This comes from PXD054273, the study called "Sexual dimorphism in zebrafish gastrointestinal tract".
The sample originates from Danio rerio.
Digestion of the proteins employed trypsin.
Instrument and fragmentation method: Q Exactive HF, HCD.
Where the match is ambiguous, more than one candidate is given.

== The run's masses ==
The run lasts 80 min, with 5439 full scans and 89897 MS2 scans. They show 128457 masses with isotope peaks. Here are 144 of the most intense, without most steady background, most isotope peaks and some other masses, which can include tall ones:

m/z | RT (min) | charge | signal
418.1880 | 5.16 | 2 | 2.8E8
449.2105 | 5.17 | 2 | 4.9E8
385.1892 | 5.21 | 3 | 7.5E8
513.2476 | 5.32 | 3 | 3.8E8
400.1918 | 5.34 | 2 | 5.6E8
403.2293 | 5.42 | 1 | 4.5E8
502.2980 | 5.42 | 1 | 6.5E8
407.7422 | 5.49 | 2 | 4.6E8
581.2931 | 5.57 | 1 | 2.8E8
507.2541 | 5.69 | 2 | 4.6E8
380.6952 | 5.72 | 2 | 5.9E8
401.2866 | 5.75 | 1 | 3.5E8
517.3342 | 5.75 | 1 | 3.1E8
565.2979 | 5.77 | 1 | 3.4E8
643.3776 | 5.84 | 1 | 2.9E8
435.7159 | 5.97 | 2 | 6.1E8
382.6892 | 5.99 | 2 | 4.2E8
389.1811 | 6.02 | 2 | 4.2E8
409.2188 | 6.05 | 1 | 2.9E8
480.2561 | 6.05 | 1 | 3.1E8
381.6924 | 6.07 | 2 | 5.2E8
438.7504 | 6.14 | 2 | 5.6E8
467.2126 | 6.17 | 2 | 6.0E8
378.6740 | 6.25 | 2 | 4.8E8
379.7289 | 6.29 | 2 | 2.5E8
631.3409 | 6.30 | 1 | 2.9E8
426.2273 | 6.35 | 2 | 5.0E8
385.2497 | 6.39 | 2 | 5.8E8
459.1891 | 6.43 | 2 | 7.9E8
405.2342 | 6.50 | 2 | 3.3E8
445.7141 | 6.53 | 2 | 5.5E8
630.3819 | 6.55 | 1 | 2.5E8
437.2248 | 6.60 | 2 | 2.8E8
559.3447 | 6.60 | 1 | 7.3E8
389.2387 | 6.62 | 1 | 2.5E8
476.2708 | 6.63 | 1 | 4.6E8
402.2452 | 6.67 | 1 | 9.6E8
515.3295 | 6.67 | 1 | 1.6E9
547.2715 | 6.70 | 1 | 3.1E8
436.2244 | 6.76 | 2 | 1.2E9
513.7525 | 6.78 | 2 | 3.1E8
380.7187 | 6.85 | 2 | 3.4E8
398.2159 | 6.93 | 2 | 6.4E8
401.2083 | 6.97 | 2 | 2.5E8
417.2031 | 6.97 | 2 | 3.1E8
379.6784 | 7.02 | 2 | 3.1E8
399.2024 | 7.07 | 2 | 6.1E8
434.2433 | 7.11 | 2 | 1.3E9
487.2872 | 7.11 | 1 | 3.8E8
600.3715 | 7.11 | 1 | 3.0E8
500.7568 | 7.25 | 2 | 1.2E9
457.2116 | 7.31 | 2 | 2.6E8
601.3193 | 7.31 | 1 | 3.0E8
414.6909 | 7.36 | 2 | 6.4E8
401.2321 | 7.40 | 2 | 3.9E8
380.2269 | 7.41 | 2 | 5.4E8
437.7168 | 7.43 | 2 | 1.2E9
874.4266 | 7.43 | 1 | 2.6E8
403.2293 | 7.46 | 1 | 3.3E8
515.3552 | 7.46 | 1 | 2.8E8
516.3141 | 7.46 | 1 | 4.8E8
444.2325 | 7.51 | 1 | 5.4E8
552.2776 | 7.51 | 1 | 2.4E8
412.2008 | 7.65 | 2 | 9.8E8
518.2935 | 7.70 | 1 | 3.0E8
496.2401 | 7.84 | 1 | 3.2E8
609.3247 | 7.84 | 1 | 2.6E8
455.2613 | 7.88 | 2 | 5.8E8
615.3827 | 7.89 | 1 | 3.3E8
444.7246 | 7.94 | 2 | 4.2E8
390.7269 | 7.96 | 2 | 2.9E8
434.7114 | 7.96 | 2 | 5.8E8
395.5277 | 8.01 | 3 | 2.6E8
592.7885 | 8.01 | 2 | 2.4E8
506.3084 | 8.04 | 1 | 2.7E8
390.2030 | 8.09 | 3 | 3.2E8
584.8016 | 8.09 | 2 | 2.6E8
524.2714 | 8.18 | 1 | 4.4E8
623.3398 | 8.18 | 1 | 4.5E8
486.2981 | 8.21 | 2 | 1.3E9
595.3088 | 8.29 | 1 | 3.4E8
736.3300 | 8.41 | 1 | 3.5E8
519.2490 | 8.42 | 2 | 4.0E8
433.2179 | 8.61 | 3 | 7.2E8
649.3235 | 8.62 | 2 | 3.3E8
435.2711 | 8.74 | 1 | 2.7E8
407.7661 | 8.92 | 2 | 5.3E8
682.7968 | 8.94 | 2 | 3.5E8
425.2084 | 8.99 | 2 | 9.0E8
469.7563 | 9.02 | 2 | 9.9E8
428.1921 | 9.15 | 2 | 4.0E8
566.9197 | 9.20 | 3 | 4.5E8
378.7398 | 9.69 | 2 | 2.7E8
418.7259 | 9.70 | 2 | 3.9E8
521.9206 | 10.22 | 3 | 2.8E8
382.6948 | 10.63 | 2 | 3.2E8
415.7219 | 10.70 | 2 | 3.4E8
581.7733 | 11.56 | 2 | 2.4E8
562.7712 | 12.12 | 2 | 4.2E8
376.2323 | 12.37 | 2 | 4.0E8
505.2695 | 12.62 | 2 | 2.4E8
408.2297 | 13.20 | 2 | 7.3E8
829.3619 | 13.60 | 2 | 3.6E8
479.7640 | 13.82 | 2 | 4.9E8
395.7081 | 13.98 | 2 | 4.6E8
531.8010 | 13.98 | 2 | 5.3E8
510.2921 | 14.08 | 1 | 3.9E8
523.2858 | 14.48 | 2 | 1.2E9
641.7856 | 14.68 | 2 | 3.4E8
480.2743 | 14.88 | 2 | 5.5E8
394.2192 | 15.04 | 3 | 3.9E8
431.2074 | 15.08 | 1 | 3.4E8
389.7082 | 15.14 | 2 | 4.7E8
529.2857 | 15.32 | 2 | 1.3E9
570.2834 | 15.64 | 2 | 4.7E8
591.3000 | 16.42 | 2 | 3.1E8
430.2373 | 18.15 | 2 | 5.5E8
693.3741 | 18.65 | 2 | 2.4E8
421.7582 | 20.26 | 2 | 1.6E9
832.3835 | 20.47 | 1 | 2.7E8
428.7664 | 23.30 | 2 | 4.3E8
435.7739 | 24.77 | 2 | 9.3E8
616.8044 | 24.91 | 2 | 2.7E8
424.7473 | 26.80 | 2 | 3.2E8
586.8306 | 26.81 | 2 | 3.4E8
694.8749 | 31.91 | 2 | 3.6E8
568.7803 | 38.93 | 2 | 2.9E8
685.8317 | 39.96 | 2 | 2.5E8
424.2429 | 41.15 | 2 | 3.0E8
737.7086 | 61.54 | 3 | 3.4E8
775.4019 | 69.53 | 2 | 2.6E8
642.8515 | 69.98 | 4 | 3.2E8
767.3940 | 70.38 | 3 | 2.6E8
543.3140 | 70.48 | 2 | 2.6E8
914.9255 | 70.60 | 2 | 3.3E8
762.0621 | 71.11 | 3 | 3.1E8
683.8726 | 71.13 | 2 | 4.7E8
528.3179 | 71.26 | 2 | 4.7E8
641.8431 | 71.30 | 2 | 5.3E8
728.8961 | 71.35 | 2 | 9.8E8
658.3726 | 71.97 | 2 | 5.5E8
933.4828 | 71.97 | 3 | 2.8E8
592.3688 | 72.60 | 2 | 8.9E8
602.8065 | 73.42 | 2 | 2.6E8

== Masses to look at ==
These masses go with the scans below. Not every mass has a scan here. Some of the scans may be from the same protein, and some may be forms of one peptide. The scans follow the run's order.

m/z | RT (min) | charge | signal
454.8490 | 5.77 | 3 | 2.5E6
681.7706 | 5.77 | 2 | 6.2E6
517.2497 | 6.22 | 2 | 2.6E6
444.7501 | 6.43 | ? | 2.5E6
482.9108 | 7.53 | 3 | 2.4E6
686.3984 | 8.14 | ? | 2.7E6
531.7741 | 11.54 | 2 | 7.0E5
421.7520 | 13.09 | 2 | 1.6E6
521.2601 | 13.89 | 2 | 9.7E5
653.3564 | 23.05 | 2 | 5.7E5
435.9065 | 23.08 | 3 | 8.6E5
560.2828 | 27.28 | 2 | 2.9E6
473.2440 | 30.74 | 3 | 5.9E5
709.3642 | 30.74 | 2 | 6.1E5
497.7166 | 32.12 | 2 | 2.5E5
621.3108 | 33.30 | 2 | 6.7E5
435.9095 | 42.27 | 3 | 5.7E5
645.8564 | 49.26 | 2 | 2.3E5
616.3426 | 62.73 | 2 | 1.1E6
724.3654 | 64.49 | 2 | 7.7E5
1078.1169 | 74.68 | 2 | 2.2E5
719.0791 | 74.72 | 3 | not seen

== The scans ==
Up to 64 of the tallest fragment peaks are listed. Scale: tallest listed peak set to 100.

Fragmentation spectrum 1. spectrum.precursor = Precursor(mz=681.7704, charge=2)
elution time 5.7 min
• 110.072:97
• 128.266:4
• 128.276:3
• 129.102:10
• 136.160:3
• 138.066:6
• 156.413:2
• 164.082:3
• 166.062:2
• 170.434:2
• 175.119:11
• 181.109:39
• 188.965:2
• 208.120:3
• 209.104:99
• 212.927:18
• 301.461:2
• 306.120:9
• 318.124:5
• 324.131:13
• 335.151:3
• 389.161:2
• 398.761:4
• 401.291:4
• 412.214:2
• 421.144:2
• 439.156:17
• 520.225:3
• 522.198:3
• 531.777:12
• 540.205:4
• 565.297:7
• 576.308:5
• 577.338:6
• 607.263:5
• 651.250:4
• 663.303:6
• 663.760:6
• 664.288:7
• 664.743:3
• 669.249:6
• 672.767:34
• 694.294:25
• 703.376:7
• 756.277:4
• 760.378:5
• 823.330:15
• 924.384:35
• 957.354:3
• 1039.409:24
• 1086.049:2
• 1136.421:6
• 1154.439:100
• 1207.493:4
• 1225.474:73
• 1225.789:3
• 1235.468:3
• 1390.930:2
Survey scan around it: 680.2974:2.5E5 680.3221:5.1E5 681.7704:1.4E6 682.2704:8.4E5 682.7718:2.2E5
Fragment annotation: 175.12 is y1 | 335.15 is y2 | 520.23 is y4 | 607.26 is y5 | 694.29 is y6 | 823.33 is y7 | 924.38 is y8 | 1039.41 is y9 | 1154.44 is y10 | 1225.47 is y11 | 209.10 is b2 | 324.13 is b3 | 439.16 is b4 | 540.21 is b5 | 669.25 is b6 | 756.28 is b7 | 957.35 is b9 | 318.12 is y2-NH3 | 389.16 is y3-NH3 | 1136.42 is y10-H2O | 306.12 is b3-H2O | 421.14 is b4-H2O | 522.20 is b5-H2O | 181.11 is a2 | 672.77 is precursor-H2O++ | 110.07 is H immonium
Best hit: HADDTESSNAC(+57.02)R, probability 99%
From: Leptin receptor gene-related protein (leprot, Q561T9)

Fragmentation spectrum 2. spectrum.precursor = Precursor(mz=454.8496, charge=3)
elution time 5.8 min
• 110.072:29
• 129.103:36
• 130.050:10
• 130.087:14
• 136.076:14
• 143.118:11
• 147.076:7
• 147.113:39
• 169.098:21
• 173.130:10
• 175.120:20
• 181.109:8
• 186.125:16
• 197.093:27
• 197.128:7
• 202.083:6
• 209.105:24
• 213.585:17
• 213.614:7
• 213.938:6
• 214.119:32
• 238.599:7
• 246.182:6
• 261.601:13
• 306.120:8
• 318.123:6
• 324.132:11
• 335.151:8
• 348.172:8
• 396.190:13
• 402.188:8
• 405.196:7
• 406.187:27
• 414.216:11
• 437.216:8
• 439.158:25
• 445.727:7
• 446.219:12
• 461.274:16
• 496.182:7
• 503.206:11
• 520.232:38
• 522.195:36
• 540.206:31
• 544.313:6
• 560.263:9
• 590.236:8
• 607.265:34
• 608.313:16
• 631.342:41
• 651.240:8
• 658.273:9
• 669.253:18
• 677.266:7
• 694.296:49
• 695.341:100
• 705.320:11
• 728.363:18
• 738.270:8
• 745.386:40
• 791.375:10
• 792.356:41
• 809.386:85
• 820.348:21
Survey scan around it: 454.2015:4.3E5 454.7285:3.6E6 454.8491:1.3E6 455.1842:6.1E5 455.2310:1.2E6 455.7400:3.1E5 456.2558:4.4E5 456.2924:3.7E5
Same neutral mass as scan 1, at another charge and at about the same time. Shared peaks include that scan's b4, b5, b6, y1, y2, y4, y5 and y6.
Fragment annotation: 175.12 is y1 | 335.15 is y2 | 406.19 is y3 | 520.23 is y4 | 607.27 is y5 | 694.30 is y6 | 209.11 is b2 | 324.13 is b3 | 439.16 is b4 | 540.21 is b5 | 669.25 is b6 | 318.12 is y2-NH3 | 503.21 is y4-NH3 | 590.24 is y5-NH3 | 677.27 is y6-NH3 | 306.12 is b3-H2O | 522.20 is b5-H2O | 261.60 is b5-H2O++ | 651.24 is b6-H2O | 738.27 is b7-H2O | 181.11 is a2 | 110.07 is H immonium
Best hit: HADDTESSNAC(+57.02)R, probability 99%
From: Leptin receptor gene-related protein (leprot, Q561T9)

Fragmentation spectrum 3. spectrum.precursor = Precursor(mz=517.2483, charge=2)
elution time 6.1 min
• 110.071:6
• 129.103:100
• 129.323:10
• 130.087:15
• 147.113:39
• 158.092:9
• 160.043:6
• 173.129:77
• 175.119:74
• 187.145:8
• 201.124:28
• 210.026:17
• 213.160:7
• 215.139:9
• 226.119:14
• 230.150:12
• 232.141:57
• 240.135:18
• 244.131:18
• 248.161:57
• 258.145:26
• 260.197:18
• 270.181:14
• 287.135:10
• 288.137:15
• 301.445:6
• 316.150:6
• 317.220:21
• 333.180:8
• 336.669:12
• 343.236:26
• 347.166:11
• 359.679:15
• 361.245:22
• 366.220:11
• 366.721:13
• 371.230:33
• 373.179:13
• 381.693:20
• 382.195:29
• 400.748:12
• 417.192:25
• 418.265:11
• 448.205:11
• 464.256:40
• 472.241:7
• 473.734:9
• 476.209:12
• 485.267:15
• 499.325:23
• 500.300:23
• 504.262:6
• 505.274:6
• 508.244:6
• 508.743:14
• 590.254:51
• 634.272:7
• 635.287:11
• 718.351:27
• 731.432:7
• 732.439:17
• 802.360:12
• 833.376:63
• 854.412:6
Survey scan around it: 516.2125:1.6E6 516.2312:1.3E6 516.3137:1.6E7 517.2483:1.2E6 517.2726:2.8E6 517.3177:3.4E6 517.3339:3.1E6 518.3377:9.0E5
Fragment annotation: 175.12 is y1 | 232.14 is y2 | 347.17 is y3 | 476.21 is y4 | 590.25 is y5 | 718.35 is y6 | 359.68 is y6++ | 833.38 is y7 | 417.19 is y7++ | 473.73 is y8++ | 201.12 is b2 | 316.15 is b3 | 802.36 is b7 | 158.09 is y1-NH3 | 173.13 is a2 | 508.24 is precursor-H2O++
Best hit: SLDKNEDGR, probability 99%
From: Mitochondrial adenyl nucleotide antiporter SLC25A24 (slc25a24, Q66L49)

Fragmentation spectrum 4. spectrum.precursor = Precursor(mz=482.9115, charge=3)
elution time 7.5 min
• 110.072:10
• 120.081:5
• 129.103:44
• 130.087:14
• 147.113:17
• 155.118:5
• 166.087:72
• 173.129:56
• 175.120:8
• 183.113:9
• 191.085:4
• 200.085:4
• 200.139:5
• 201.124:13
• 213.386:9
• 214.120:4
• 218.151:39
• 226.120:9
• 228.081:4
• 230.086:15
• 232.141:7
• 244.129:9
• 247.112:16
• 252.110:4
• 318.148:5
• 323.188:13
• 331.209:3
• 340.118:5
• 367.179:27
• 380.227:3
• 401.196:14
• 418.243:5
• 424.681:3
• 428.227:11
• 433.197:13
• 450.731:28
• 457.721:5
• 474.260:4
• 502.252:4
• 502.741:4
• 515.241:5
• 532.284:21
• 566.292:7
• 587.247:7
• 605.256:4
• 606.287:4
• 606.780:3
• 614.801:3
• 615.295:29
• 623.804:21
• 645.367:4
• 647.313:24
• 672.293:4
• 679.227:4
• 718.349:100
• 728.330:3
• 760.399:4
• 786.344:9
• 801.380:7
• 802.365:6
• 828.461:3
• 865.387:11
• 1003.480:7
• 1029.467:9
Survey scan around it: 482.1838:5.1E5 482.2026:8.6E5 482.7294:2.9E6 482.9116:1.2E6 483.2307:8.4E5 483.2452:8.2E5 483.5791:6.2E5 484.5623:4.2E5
Compared with scan 3, the neutral mass is about 413.23 Da heavier. Recurring here: scan 3's b2 and b7. Shifted by that mass, divided by the ion's charge: scan 3's y2 to 645.37 (y6 here), y3 to 760.40 (y7 here), y5 to 1003.48 (y9 here), y6++ to 566.29 (y10++ here), y7++ to 623.80 (y11++ here).
Fragment annotation: 147.11 is y1 | 218.15 is y2 | 645.37 is y6 | 323.19 is y6++ | 760.40 is y7 | 1003.48 is y9 | 502.25 is y9++ | 566.29 is y10++ | 623.80 is y11++ | 201.12 is b2 | 802.37 is b7 | 615.30 is b11++ | 129.10 is y1-H2O | 130.09 is y1-NH3 | 200.14 is y2-H2O | 614.80 is y11-H2O++ | 183.11 is b2-H2O | 606.29 is b11-H2O++ | 606.78 is b11-NH3++ | 173.13 is a2 | 428.23 is int DGRV
Best hit: SLDKNEDGRVDAK, probability 99%
From: Mitochondrial adenyl nucleotide antiporter SLC25A24 (slc25a24, Q66L49)

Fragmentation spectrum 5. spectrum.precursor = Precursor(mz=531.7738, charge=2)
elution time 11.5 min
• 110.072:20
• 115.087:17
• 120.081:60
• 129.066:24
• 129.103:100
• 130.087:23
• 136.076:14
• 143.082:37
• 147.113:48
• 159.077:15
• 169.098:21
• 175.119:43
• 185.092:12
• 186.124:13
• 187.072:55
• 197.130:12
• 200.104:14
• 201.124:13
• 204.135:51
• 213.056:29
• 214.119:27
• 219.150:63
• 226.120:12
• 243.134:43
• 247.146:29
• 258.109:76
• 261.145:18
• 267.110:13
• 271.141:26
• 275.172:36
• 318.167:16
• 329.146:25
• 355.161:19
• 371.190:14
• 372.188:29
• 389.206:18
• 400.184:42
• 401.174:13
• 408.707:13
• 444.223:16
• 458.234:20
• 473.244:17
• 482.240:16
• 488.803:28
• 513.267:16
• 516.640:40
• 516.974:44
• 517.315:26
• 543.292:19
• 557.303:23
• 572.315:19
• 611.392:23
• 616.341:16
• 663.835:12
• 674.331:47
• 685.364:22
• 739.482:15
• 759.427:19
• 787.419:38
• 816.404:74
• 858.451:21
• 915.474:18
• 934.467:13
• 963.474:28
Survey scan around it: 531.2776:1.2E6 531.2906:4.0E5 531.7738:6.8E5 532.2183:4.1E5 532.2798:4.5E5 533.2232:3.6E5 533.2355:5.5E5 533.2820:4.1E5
Fragment annotation: 147.11 is y1 | 458.23 is y4 | 557.30 is y5 | 685.36 is y6 | 816.40 is y7 | 408.71 is y7++ | 963.47 is y8 | 482.24 is y8++ | 247.15 is b2 | 129.10 is y1-H2O | 130.09 is y1-NH3 | 219.15 is a2 | 110.07 is H immonium | 120.08 is F immonium
Best hit: VFMQVHSSK, probability 99%
From: Mitochondrial adenyl nucleotide antiporter SLC25A24 (slc25a24, Q66L49)

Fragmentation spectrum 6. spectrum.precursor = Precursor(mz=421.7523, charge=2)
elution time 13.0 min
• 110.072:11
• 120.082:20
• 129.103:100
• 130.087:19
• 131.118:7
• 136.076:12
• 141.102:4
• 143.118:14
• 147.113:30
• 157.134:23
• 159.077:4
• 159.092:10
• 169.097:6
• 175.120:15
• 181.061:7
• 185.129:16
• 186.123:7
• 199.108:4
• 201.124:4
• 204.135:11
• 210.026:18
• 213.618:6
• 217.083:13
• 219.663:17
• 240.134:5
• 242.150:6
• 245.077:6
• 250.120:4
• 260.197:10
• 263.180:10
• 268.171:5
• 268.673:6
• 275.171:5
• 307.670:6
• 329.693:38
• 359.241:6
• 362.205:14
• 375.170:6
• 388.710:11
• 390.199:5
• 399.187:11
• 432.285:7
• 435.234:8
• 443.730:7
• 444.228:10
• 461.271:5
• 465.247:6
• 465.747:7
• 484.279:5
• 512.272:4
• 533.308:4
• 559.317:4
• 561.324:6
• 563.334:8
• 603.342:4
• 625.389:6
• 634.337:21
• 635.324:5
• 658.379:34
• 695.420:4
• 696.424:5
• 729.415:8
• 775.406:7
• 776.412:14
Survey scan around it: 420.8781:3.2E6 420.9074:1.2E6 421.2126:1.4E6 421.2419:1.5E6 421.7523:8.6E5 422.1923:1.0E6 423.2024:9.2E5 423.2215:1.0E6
Fragment annotation: 147.11 is y1 | 260.20 is y2 | 432.29 is y4 | 561.32 is y5 | 658.38 is y6 | 329.69 is y6++ | 729.42 is y7 | 185.13 is b2 | 512.27 is b5 | 129.10 is y1-H2O | 130.09 is y1-NH3 | 157.13 is a2 | 484.28 is a5 | 399.19 is int APET
Best hit: IAPETAIK, probability 95%
From: Mitochondrial adenyl nucleotide antiporter SLC25A24 (slc25a24, Q66L49) (or a close relative)

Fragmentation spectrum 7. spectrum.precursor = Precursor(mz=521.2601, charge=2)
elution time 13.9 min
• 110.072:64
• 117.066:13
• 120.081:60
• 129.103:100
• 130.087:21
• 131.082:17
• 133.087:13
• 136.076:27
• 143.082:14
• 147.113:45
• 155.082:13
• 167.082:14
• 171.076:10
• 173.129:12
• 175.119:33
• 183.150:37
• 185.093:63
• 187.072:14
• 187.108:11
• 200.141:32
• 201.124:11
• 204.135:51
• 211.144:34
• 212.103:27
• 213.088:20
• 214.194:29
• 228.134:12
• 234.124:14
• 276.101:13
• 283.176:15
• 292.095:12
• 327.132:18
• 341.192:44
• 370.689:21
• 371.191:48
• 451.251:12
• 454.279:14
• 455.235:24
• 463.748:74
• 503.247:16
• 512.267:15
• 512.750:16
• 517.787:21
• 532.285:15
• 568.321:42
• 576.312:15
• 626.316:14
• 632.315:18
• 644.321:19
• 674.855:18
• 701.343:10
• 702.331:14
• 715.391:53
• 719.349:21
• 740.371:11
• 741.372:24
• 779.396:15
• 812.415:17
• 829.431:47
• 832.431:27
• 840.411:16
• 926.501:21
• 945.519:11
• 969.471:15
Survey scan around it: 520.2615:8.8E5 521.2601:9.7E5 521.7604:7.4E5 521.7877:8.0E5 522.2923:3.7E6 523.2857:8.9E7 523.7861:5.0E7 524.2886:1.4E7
Fragment annotation: 147.11 is y1 | 204.14 is y2 | 341.19 is y3 | 454.28 is y4 | 568.32 is y5 | 715.39 is y6 | 829.43 is y7 | 463.75 is y8++ | 213.09 is b2 | 327.13 is b3 | 129.10 is y1-H2O | 130.09 is y1-NH3 | 187.11 is y2-NH3 | 812.42 is y7-NH3 | 455.24 is y8-NH3++ | 185.09 is a2 | 512.75 is precursor-NH3++ | 200.14 is int NI-CO | 212.10 is int PN | 228.13 is int NI | 512.27 is int FNIH | 110.07 is H immonium | 120.08 is F immonium
Best hit: DPNFNIHGK, probability 99%
From: N-acetylglucosamine-6-sulfatase (gnsa, Q4V902)

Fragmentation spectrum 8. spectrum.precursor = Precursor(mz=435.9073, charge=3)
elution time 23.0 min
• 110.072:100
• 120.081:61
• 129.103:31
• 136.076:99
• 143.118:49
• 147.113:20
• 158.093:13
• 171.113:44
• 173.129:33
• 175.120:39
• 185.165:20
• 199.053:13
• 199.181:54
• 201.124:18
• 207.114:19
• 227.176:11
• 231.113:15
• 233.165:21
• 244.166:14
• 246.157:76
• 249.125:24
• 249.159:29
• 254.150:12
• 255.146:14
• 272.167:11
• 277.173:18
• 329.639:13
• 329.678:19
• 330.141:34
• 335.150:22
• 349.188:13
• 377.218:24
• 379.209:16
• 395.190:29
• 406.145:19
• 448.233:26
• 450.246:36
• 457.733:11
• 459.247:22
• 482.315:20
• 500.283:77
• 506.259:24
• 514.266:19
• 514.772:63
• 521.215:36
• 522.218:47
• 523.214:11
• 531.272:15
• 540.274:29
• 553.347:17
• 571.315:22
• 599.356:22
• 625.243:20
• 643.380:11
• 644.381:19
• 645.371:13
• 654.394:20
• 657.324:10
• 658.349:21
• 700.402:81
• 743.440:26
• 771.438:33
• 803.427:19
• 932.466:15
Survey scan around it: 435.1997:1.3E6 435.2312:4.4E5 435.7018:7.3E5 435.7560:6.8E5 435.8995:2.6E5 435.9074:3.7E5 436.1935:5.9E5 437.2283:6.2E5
Fragment annotation: 147.11 is y1 | 540.27 is y9++ | 227.18 is b2 | 803.43 is b7 | 932.47 is b8 | 129.10 is y1-H2O | 531.27 is y9-H2O++ | 657.32 is b6-H2O | 457.73 is b8-H2O++ | 199.18 is a2 | 120.08 is F immonium
Best hit: LLFEDGKEVQK, probability 90%
From: LETM1 domain-containing protein 1 isoform X1 (letmd1, A0A8M6YVW3)

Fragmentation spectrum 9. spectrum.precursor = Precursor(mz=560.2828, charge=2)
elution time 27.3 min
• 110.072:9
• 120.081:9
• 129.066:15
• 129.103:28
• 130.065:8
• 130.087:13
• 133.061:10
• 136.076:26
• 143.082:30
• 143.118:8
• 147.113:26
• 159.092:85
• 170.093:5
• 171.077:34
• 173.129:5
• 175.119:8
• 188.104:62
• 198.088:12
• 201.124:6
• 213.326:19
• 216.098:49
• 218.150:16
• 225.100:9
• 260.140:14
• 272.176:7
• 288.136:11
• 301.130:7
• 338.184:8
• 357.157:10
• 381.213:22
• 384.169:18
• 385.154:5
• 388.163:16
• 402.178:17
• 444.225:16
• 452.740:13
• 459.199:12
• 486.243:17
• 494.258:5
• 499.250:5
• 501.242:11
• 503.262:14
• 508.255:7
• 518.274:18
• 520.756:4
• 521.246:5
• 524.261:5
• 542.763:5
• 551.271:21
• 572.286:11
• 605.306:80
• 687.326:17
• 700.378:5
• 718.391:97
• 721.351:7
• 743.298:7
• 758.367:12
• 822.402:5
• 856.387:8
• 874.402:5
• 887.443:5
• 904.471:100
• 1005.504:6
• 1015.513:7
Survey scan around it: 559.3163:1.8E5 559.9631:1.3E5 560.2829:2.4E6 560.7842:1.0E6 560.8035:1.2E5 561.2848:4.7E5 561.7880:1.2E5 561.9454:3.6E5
Fragment annotation: 147.11 is y1 | 218.15 is y2 | 381.21 is y3 | 518.27 is y4 | 605.31 is y5 | 718.39 is y6 | 904.47 is y7 | 452.74 is y7++ | 503.26 is y8++ | 216.10 is b2 | 402.18 is b3 | 129.10 is y1-H2O | 130.09 is y1-NH3 | 201.12 is y2-NH3 | 501.24 is y4-NH3 | 700.38 is y6-H2O | 887.44 is y7-NH3 | 444.23 is y7-NH3++ | 494.26 is y8-H2O++ | 198.09 is b2-H2O | 384.17 is b3-H2O | 385.15 is b3-NH3 | 188.10 is a2 | 225.10 is int SH | 260.14 is int TW-CO | 288.14 is int TW | 301.13 is int HY | 338.18 is int LSH | 388.16 is int SHY | 459.20 is int SHYA | 524.26 is int WLSH | 110.07 is H immonium | 136.08 is Y immonium | 159.09 is W immonium
Best hit: NTWLSHYAK, probability 99%
From: Mitochondrial adenyl nucleotide antiporter SLC25A24 (slc25a24, Q66L49)

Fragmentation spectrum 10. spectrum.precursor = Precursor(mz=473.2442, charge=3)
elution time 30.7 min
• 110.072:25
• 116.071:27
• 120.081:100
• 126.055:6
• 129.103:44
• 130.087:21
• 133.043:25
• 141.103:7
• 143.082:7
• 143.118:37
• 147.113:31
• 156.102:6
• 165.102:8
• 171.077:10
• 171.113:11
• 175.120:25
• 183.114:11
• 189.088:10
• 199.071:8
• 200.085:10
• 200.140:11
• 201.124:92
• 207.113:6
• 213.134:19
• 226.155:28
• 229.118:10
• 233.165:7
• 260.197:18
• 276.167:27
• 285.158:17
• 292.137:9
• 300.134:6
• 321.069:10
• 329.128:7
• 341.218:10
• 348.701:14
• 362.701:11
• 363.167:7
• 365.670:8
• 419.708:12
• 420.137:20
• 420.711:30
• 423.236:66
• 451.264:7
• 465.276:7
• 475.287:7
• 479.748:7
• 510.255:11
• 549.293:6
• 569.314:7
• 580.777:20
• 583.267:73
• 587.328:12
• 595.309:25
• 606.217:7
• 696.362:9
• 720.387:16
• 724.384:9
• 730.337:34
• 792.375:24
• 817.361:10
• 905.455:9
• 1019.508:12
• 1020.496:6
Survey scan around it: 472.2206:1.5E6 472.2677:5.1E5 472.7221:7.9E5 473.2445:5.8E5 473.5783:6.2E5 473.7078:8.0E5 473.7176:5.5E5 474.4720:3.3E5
Fragment annotation: 147.11 is y1 | 792.38 is y7 | 905.46 is y8 | 1019.51 is y9 | 510.26 is y9++ | 595.31 is y11++ | 229.12 is b2 | 129.10 is y1-H2O | 130.09 is y1-NH3 | 696.36 is b7-NH3 | 201.12 is a2 | 285.16 is int GIN | 341.22 is int INL
Best hit: DLGINLSDKDAEK, probability 90%
From: Mitochondrial adenyl nucleotide antiporter SLC25A24 (slc25a24, Q66L49)

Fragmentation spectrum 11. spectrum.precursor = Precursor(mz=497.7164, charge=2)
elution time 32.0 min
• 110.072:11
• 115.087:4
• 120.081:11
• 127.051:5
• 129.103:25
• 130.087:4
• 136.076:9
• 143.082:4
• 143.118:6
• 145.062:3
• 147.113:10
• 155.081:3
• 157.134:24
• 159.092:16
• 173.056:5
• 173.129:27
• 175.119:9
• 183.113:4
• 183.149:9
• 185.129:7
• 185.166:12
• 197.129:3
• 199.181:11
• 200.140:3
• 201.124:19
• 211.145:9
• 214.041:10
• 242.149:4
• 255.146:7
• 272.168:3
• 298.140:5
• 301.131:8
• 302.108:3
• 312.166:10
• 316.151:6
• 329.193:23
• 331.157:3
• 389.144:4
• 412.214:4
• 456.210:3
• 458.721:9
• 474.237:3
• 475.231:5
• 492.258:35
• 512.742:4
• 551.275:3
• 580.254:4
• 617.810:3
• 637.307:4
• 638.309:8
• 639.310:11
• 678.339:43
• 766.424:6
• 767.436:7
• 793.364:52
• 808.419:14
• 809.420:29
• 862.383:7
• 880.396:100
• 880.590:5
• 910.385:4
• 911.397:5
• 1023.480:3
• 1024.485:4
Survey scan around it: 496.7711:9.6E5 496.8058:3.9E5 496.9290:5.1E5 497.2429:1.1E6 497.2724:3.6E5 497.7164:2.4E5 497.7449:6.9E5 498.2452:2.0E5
Fragment annotation: nothing assigned
Best hit: no peptide assigned
Part of the spectrum fits: ISDWYGPR, charge 2, m/z 497.24; its peaks: 175.12 is y1 | 201.12 is b2 | 316.15 is b3 | 329.19 is y3 | 492.26 is y4 | 678.34 is y5 | 793.36 is y6 | 880.40 is y7

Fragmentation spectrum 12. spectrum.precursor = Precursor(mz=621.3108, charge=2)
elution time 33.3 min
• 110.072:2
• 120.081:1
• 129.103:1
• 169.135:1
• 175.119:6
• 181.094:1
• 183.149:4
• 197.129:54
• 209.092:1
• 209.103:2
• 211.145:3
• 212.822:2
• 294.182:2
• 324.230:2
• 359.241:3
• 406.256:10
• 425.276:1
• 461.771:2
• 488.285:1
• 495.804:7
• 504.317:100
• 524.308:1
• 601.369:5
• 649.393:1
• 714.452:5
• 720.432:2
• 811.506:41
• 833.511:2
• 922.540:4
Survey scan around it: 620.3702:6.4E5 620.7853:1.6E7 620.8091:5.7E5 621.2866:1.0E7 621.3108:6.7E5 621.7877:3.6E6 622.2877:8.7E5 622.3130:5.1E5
Fragment annotation: nothing assigned
Best hit: no confident match

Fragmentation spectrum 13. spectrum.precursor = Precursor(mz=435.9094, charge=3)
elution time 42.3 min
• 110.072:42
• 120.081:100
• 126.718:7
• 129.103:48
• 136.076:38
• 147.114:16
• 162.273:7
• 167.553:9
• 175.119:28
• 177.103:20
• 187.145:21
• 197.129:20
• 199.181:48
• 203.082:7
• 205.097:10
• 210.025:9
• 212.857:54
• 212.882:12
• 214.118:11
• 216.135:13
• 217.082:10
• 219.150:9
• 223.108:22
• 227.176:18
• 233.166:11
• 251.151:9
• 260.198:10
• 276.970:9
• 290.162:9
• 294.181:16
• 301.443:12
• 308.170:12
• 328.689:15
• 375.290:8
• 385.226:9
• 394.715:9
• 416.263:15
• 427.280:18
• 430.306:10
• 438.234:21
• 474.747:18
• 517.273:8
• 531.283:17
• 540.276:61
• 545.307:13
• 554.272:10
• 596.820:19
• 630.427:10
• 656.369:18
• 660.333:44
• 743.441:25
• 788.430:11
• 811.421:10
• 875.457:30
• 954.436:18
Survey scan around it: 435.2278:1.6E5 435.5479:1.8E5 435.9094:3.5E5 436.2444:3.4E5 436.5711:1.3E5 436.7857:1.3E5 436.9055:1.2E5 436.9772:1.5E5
Fragment annotation: 175.12 is y1 | 416.26 is y3 | 545.31 is y4 | 660.33 is y5 | 788.43 is y6 | 394.72 is y6++ | 875.46 is y7 | 438.23 is y7++ | 540.28 is y9++ | 596.82 is y10++ | 227.18 is b2 | 199.18 is a2 | 120.08 is F immonium
Best hit: LLGFSKDELQR, probability 99%
From: Protein transport protein Sec31A (sec31b, A0AB32U4U0)

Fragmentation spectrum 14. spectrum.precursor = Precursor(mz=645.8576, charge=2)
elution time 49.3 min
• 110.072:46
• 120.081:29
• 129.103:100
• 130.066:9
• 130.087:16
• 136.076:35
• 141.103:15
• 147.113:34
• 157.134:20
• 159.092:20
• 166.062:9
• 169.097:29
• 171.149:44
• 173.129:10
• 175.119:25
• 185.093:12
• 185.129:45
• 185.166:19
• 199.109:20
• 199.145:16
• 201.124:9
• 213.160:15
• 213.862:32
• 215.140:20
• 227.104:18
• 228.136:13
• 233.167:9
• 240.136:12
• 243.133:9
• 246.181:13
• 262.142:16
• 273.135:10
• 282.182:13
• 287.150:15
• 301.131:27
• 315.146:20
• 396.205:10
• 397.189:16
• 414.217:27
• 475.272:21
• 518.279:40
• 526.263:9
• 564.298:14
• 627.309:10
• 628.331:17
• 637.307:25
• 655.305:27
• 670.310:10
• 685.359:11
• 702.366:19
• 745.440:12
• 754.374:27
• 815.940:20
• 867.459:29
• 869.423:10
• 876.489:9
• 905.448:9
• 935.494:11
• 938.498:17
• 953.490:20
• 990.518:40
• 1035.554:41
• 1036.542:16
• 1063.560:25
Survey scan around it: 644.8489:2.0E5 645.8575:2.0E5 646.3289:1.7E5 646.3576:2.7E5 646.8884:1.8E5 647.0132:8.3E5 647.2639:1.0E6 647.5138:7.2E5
Fragment annotation: 175.12 is y1 | 526.26 is y4 | 655.31 is y5 | 754.37 is y6 | 867.46 is y7 | 938.50 is y8 | 1035.55 is y9 | 518.28 is y9++ | 185.13 is b2 | 157.13 is a2 | 240.14 is int APA | 282.18 is int LAP | 136.08 is Y immonium
Best hit: ALAPALVETYSR, probability 99%
From: Mediator of RNA polymerase II transcription subunit 23 (med23, Q5RIW8)

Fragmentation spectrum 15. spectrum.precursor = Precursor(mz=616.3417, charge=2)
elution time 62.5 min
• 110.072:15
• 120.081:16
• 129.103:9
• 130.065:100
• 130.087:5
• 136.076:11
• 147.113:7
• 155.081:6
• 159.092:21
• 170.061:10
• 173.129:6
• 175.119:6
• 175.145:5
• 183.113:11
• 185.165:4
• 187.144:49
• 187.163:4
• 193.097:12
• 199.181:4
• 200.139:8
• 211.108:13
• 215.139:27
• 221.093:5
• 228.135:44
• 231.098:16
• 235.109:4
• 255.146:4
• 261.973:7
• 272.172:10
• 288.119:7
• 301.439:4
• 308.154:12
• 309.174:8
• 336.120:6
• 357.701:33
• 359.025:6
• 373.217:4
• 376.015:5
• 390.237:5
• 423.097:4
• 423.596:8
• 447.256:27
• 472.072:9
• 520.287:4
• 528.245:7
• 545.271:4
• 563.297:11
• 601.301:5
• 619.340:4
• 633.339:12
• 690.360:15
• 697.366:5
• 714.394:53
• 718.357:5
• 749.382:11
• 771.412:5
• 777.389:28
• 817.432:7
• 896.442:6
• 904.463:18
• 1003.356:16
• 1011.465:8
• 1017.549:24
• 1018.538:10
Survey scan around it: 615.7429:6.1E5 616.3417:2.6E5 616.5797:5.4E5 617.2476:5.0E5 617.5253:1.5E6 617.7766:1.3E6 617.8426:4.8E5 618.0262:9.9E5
Fragment annotation: 147.11 is y1 | 718.36 is y6 | 817.43 is y7 | 904.46 is y8 | 1017.55 is y9 | 215.14 is b2 | 129.10 is y1-H2O | 130.09 is y1-NH3 | 187.14 is a2
Best hit: TLLSVDDLVEK, probability 99%
From: N-acetylglucosamine-6-sulfatase (gnsa, Q4V902)

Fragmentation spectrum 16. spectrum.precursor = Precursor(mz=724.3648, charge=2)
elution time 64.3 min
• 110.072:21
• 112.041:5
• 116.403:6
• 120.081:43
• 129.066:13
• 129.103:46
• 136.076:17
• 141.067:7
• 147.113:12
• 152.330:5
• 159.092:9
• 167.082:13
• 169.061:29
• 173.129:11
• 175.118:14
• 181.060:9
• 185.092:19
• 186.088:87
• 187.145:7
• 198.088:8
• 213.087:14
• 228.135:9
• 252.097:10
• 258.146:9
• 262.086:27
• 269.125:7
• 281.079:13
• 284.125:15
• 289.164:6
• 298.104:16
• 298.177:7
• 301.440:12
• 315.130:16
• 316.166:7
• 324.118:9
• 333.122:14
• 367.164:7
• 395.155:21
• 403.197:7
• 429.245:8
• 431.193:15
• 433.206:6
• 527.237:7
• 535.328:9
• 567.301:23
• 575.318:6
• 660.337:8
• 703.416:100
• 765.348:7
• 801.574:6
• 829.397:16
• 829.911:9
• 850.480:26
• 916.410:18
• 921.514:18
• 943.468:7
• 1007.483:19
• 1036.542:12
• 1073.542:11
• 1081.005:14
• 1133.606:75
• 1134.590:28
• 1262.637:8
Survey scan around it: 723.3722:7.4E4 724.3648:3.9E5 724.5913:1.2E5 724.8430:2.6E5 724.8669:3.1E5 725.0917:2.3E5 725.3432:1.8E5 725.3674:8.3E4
Fragment annotation: 147.11 is y1 | 535.33 is y4 | 703.42 is y6 | 850.48 is y7 | 921.51 is y8 | 1036.54 is y9 | 1133.61 is y10 | 567.30 is y10++ | 1262.64 is y11 | 186.09 is b2 | 315.13 is b3 | 129.10 is y1-H2O | 258.15 is y2-NH3 | 169.06 is b2-NH3 | 298.10 is b3-NH3 | 395.16 is b4-NH3 | 185.09 is int PD-CO | 213.09 is int PD | 284.13 is int PDA | 316.17 is int AFP | 431.19 is int PDAF | 120.08 is F immonium
Best hit: GQEPDAFPAFLQK, probability 99%
From: N-acetylglucosamine-6-sulfatase (gnsa, Q4V902)

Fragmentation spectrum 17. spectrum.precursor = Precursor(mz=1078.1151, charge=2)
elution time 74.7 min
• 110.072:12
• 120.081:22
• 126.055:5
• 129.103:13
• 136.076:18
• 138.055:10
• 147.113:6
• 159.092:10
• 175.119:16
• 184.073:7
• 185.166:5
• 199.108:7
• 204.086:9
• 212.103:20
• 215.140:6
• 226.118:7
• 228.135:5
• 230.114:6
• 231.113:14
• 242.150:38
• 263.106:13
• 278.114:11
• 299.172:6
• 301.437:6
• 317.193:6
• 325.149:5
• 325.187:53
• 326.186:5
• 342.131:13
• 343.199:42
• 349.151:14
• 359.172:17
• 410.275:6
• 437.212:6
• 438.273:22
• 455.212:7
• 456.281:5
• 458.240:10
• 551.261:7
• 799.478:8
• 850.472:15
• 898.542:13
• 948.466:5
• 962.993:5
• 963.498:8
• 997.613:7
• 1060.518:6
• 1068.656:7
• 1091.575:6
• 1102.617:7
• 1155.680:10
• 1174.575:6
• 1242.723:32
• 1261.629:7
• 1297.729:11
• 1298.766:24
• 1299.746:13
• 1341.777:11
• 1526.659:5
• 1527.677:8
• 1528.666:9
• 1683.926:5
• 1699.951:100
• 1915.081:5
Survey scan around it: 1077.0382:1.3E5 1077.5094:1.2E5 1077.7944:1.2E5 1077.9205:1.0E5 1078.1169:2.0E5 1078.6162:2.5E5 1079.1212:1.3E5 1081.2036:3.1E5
Fragment annotation: 175.12 is y1 | 317.19 is y3 | 799.48 is y7 | 898.54 is y8 | 997.61 is y9 | 1068.66 is y10 | 1155.68 is y11 | 1242.72 is y12 | 1341.78 is y13 | 1699.95 is y16 | 850.47 is y16++ | 242.15 is b2 | 343.20 is b3 | 456.28 is b4 | 325.19 is b3-H2O | 438.27 is b4-H2O | 212.10 is int PN | 215.14 is int TI | 228.14 is int VQ | 230.11 is int QT | 359.17 is int PNF | 458.24 is int PNFV | 120.08 is F immonium
Best hit: IQTIPNFVSSAVVQQLLAAR, probability 99%
From: Mediator of RNA polymerase II transcription subunit 23 (med23, Q5RIW8)

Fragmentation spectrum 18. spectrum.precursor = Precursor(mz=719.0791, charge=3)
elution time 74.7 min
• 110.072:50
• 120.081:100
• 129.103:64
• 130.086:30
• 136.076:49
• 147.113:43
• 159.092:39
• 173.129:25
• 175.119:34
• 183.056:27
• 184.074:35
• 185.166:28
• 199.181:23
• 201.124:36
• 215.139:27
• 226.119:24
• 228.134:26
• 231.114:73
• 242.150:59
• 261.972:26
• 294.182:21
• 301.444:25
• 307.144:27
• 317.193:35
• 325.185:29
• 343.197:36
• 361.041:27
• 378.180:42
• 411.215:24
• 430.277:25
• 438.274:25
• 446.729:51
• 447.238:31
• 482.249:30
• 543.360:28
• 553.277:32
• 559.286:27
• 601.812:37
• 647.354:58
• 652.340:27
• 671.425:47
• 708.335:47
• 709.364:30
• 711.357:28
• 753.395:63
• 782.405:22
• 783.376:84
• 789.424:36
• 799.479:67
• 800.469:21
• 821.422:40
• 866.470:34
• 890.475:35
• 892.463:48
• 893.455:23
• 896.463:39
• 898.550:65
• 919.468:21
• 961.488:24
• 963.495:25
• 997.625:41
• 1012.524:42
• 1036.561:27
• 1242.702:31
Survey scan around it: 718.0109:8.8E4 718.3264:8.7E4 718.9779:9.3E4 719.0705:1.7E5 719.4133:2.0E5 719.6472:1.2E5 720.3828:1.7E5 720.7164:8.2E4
The same neutral mass as scan 17, at another charge and at about the same time. Recurring here: scan 17's b2, b3, y1, y3, y7, y8, y9 and y12.
Fragment annotation: 175.12 is y1 | 317.19 is y3 | 430.28 is y4 | 543.36 is y5 | 671.43 is y6 | 799.48 is y7 | 898.55 is y8 | 997.63 is y9 | 1242.70 is y12 | 242.15 is b2 | 343.20 is b3 | 325.19 is b3-H2O | 438.27 is b4-H2O | 120.08 is F immonium
Best hit: IQTIPNFVSSAVVQQLLAAR, probability 99%
From: Mediator of RNA polymerase II transcription subunit 23 (med23, Q5RIW8)

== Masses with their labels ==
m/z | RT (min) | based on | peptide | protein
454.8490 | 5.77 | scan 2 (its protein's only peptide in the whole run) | HADDTESSNAC(+57.02)R | leprot (rests on one peptide)
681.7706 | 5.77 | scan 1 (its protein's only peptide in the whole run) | HADDTESSNAC(+57.02)R | leprot (rests on one peptide)
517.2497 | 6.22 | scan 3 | SLDKNEDGR | slc25a24
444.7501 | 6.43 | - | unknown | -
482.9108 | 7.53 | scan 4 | SLDKNEDGRVDAK | slc25a24
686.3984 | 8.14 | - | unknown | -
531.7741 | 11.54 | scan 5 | VFMQVHSSK | slc25a24
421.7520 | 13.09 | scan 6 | IAPETAIK | slc25a24 (or a close relative)
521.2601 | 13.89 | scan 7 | DPNFNIHGK | gnsa
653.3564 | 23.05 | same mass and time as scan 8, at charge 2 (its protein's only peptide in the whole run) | LLFEDGKEVQK | letmd1 (rests on one peptide)
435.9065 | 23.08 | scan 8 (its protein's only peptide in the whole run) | LLFEDGKEVQK | letmd1 (rests on one peptide)
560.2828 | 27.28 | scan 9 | NTWLSHYAK | slc25a24
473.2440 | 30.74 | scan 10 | DLGINLSDKDAEK | slc25a24
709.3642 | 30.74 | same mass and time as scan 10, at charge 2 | DLGINLSDKDAEK | slc25a24
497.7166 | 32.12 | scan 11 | unknown | -
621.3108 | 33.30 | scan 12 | unknown | -
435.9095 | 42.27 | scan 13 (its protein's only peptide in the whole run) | LLGFSKDELQR | sec31b (rests on one peptide)
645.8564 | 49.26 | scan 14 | ALAPALVETYSR | med23
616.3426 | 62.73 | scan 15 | TLLSVDDLVEK | gnsa
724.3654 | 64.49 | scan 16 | GQEPDAFPAFLQK | gnsa
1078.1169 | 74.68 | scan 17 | IQTIPNFVSSAVVQQLLAAR | med23
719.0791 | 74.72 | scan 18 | IQTIPNFVSSAVVQQLLAAR | med23

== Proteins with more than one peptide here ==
- Scans 3, 4, 5, 6, 9 and 10: 6 peptides of Mitochondrial adenyl nucleotide antiporter SLC25A24 (slc25a24, Q66L49). These scans cover residues 98-110, 118-130, 221-229, 262-269 and 371-379 of its 477 residues. 1 of the peptides could also come from a close relative.
- Scans 7, 15 and 16: 3 peptides of N-acetylglucosamine-6-sulfatase (gnsa, Q4V902). These scans cover residues 112-124, 242-250 and 281-291 of its 538 residues.
- Scans 14, 17 and 18: 2 peptides of Mediator of RNA polymerase II transcription subunit 23 (med23, Q5RIW8). These scans cover residues 145-164 and 558-569 of its 1376 residues.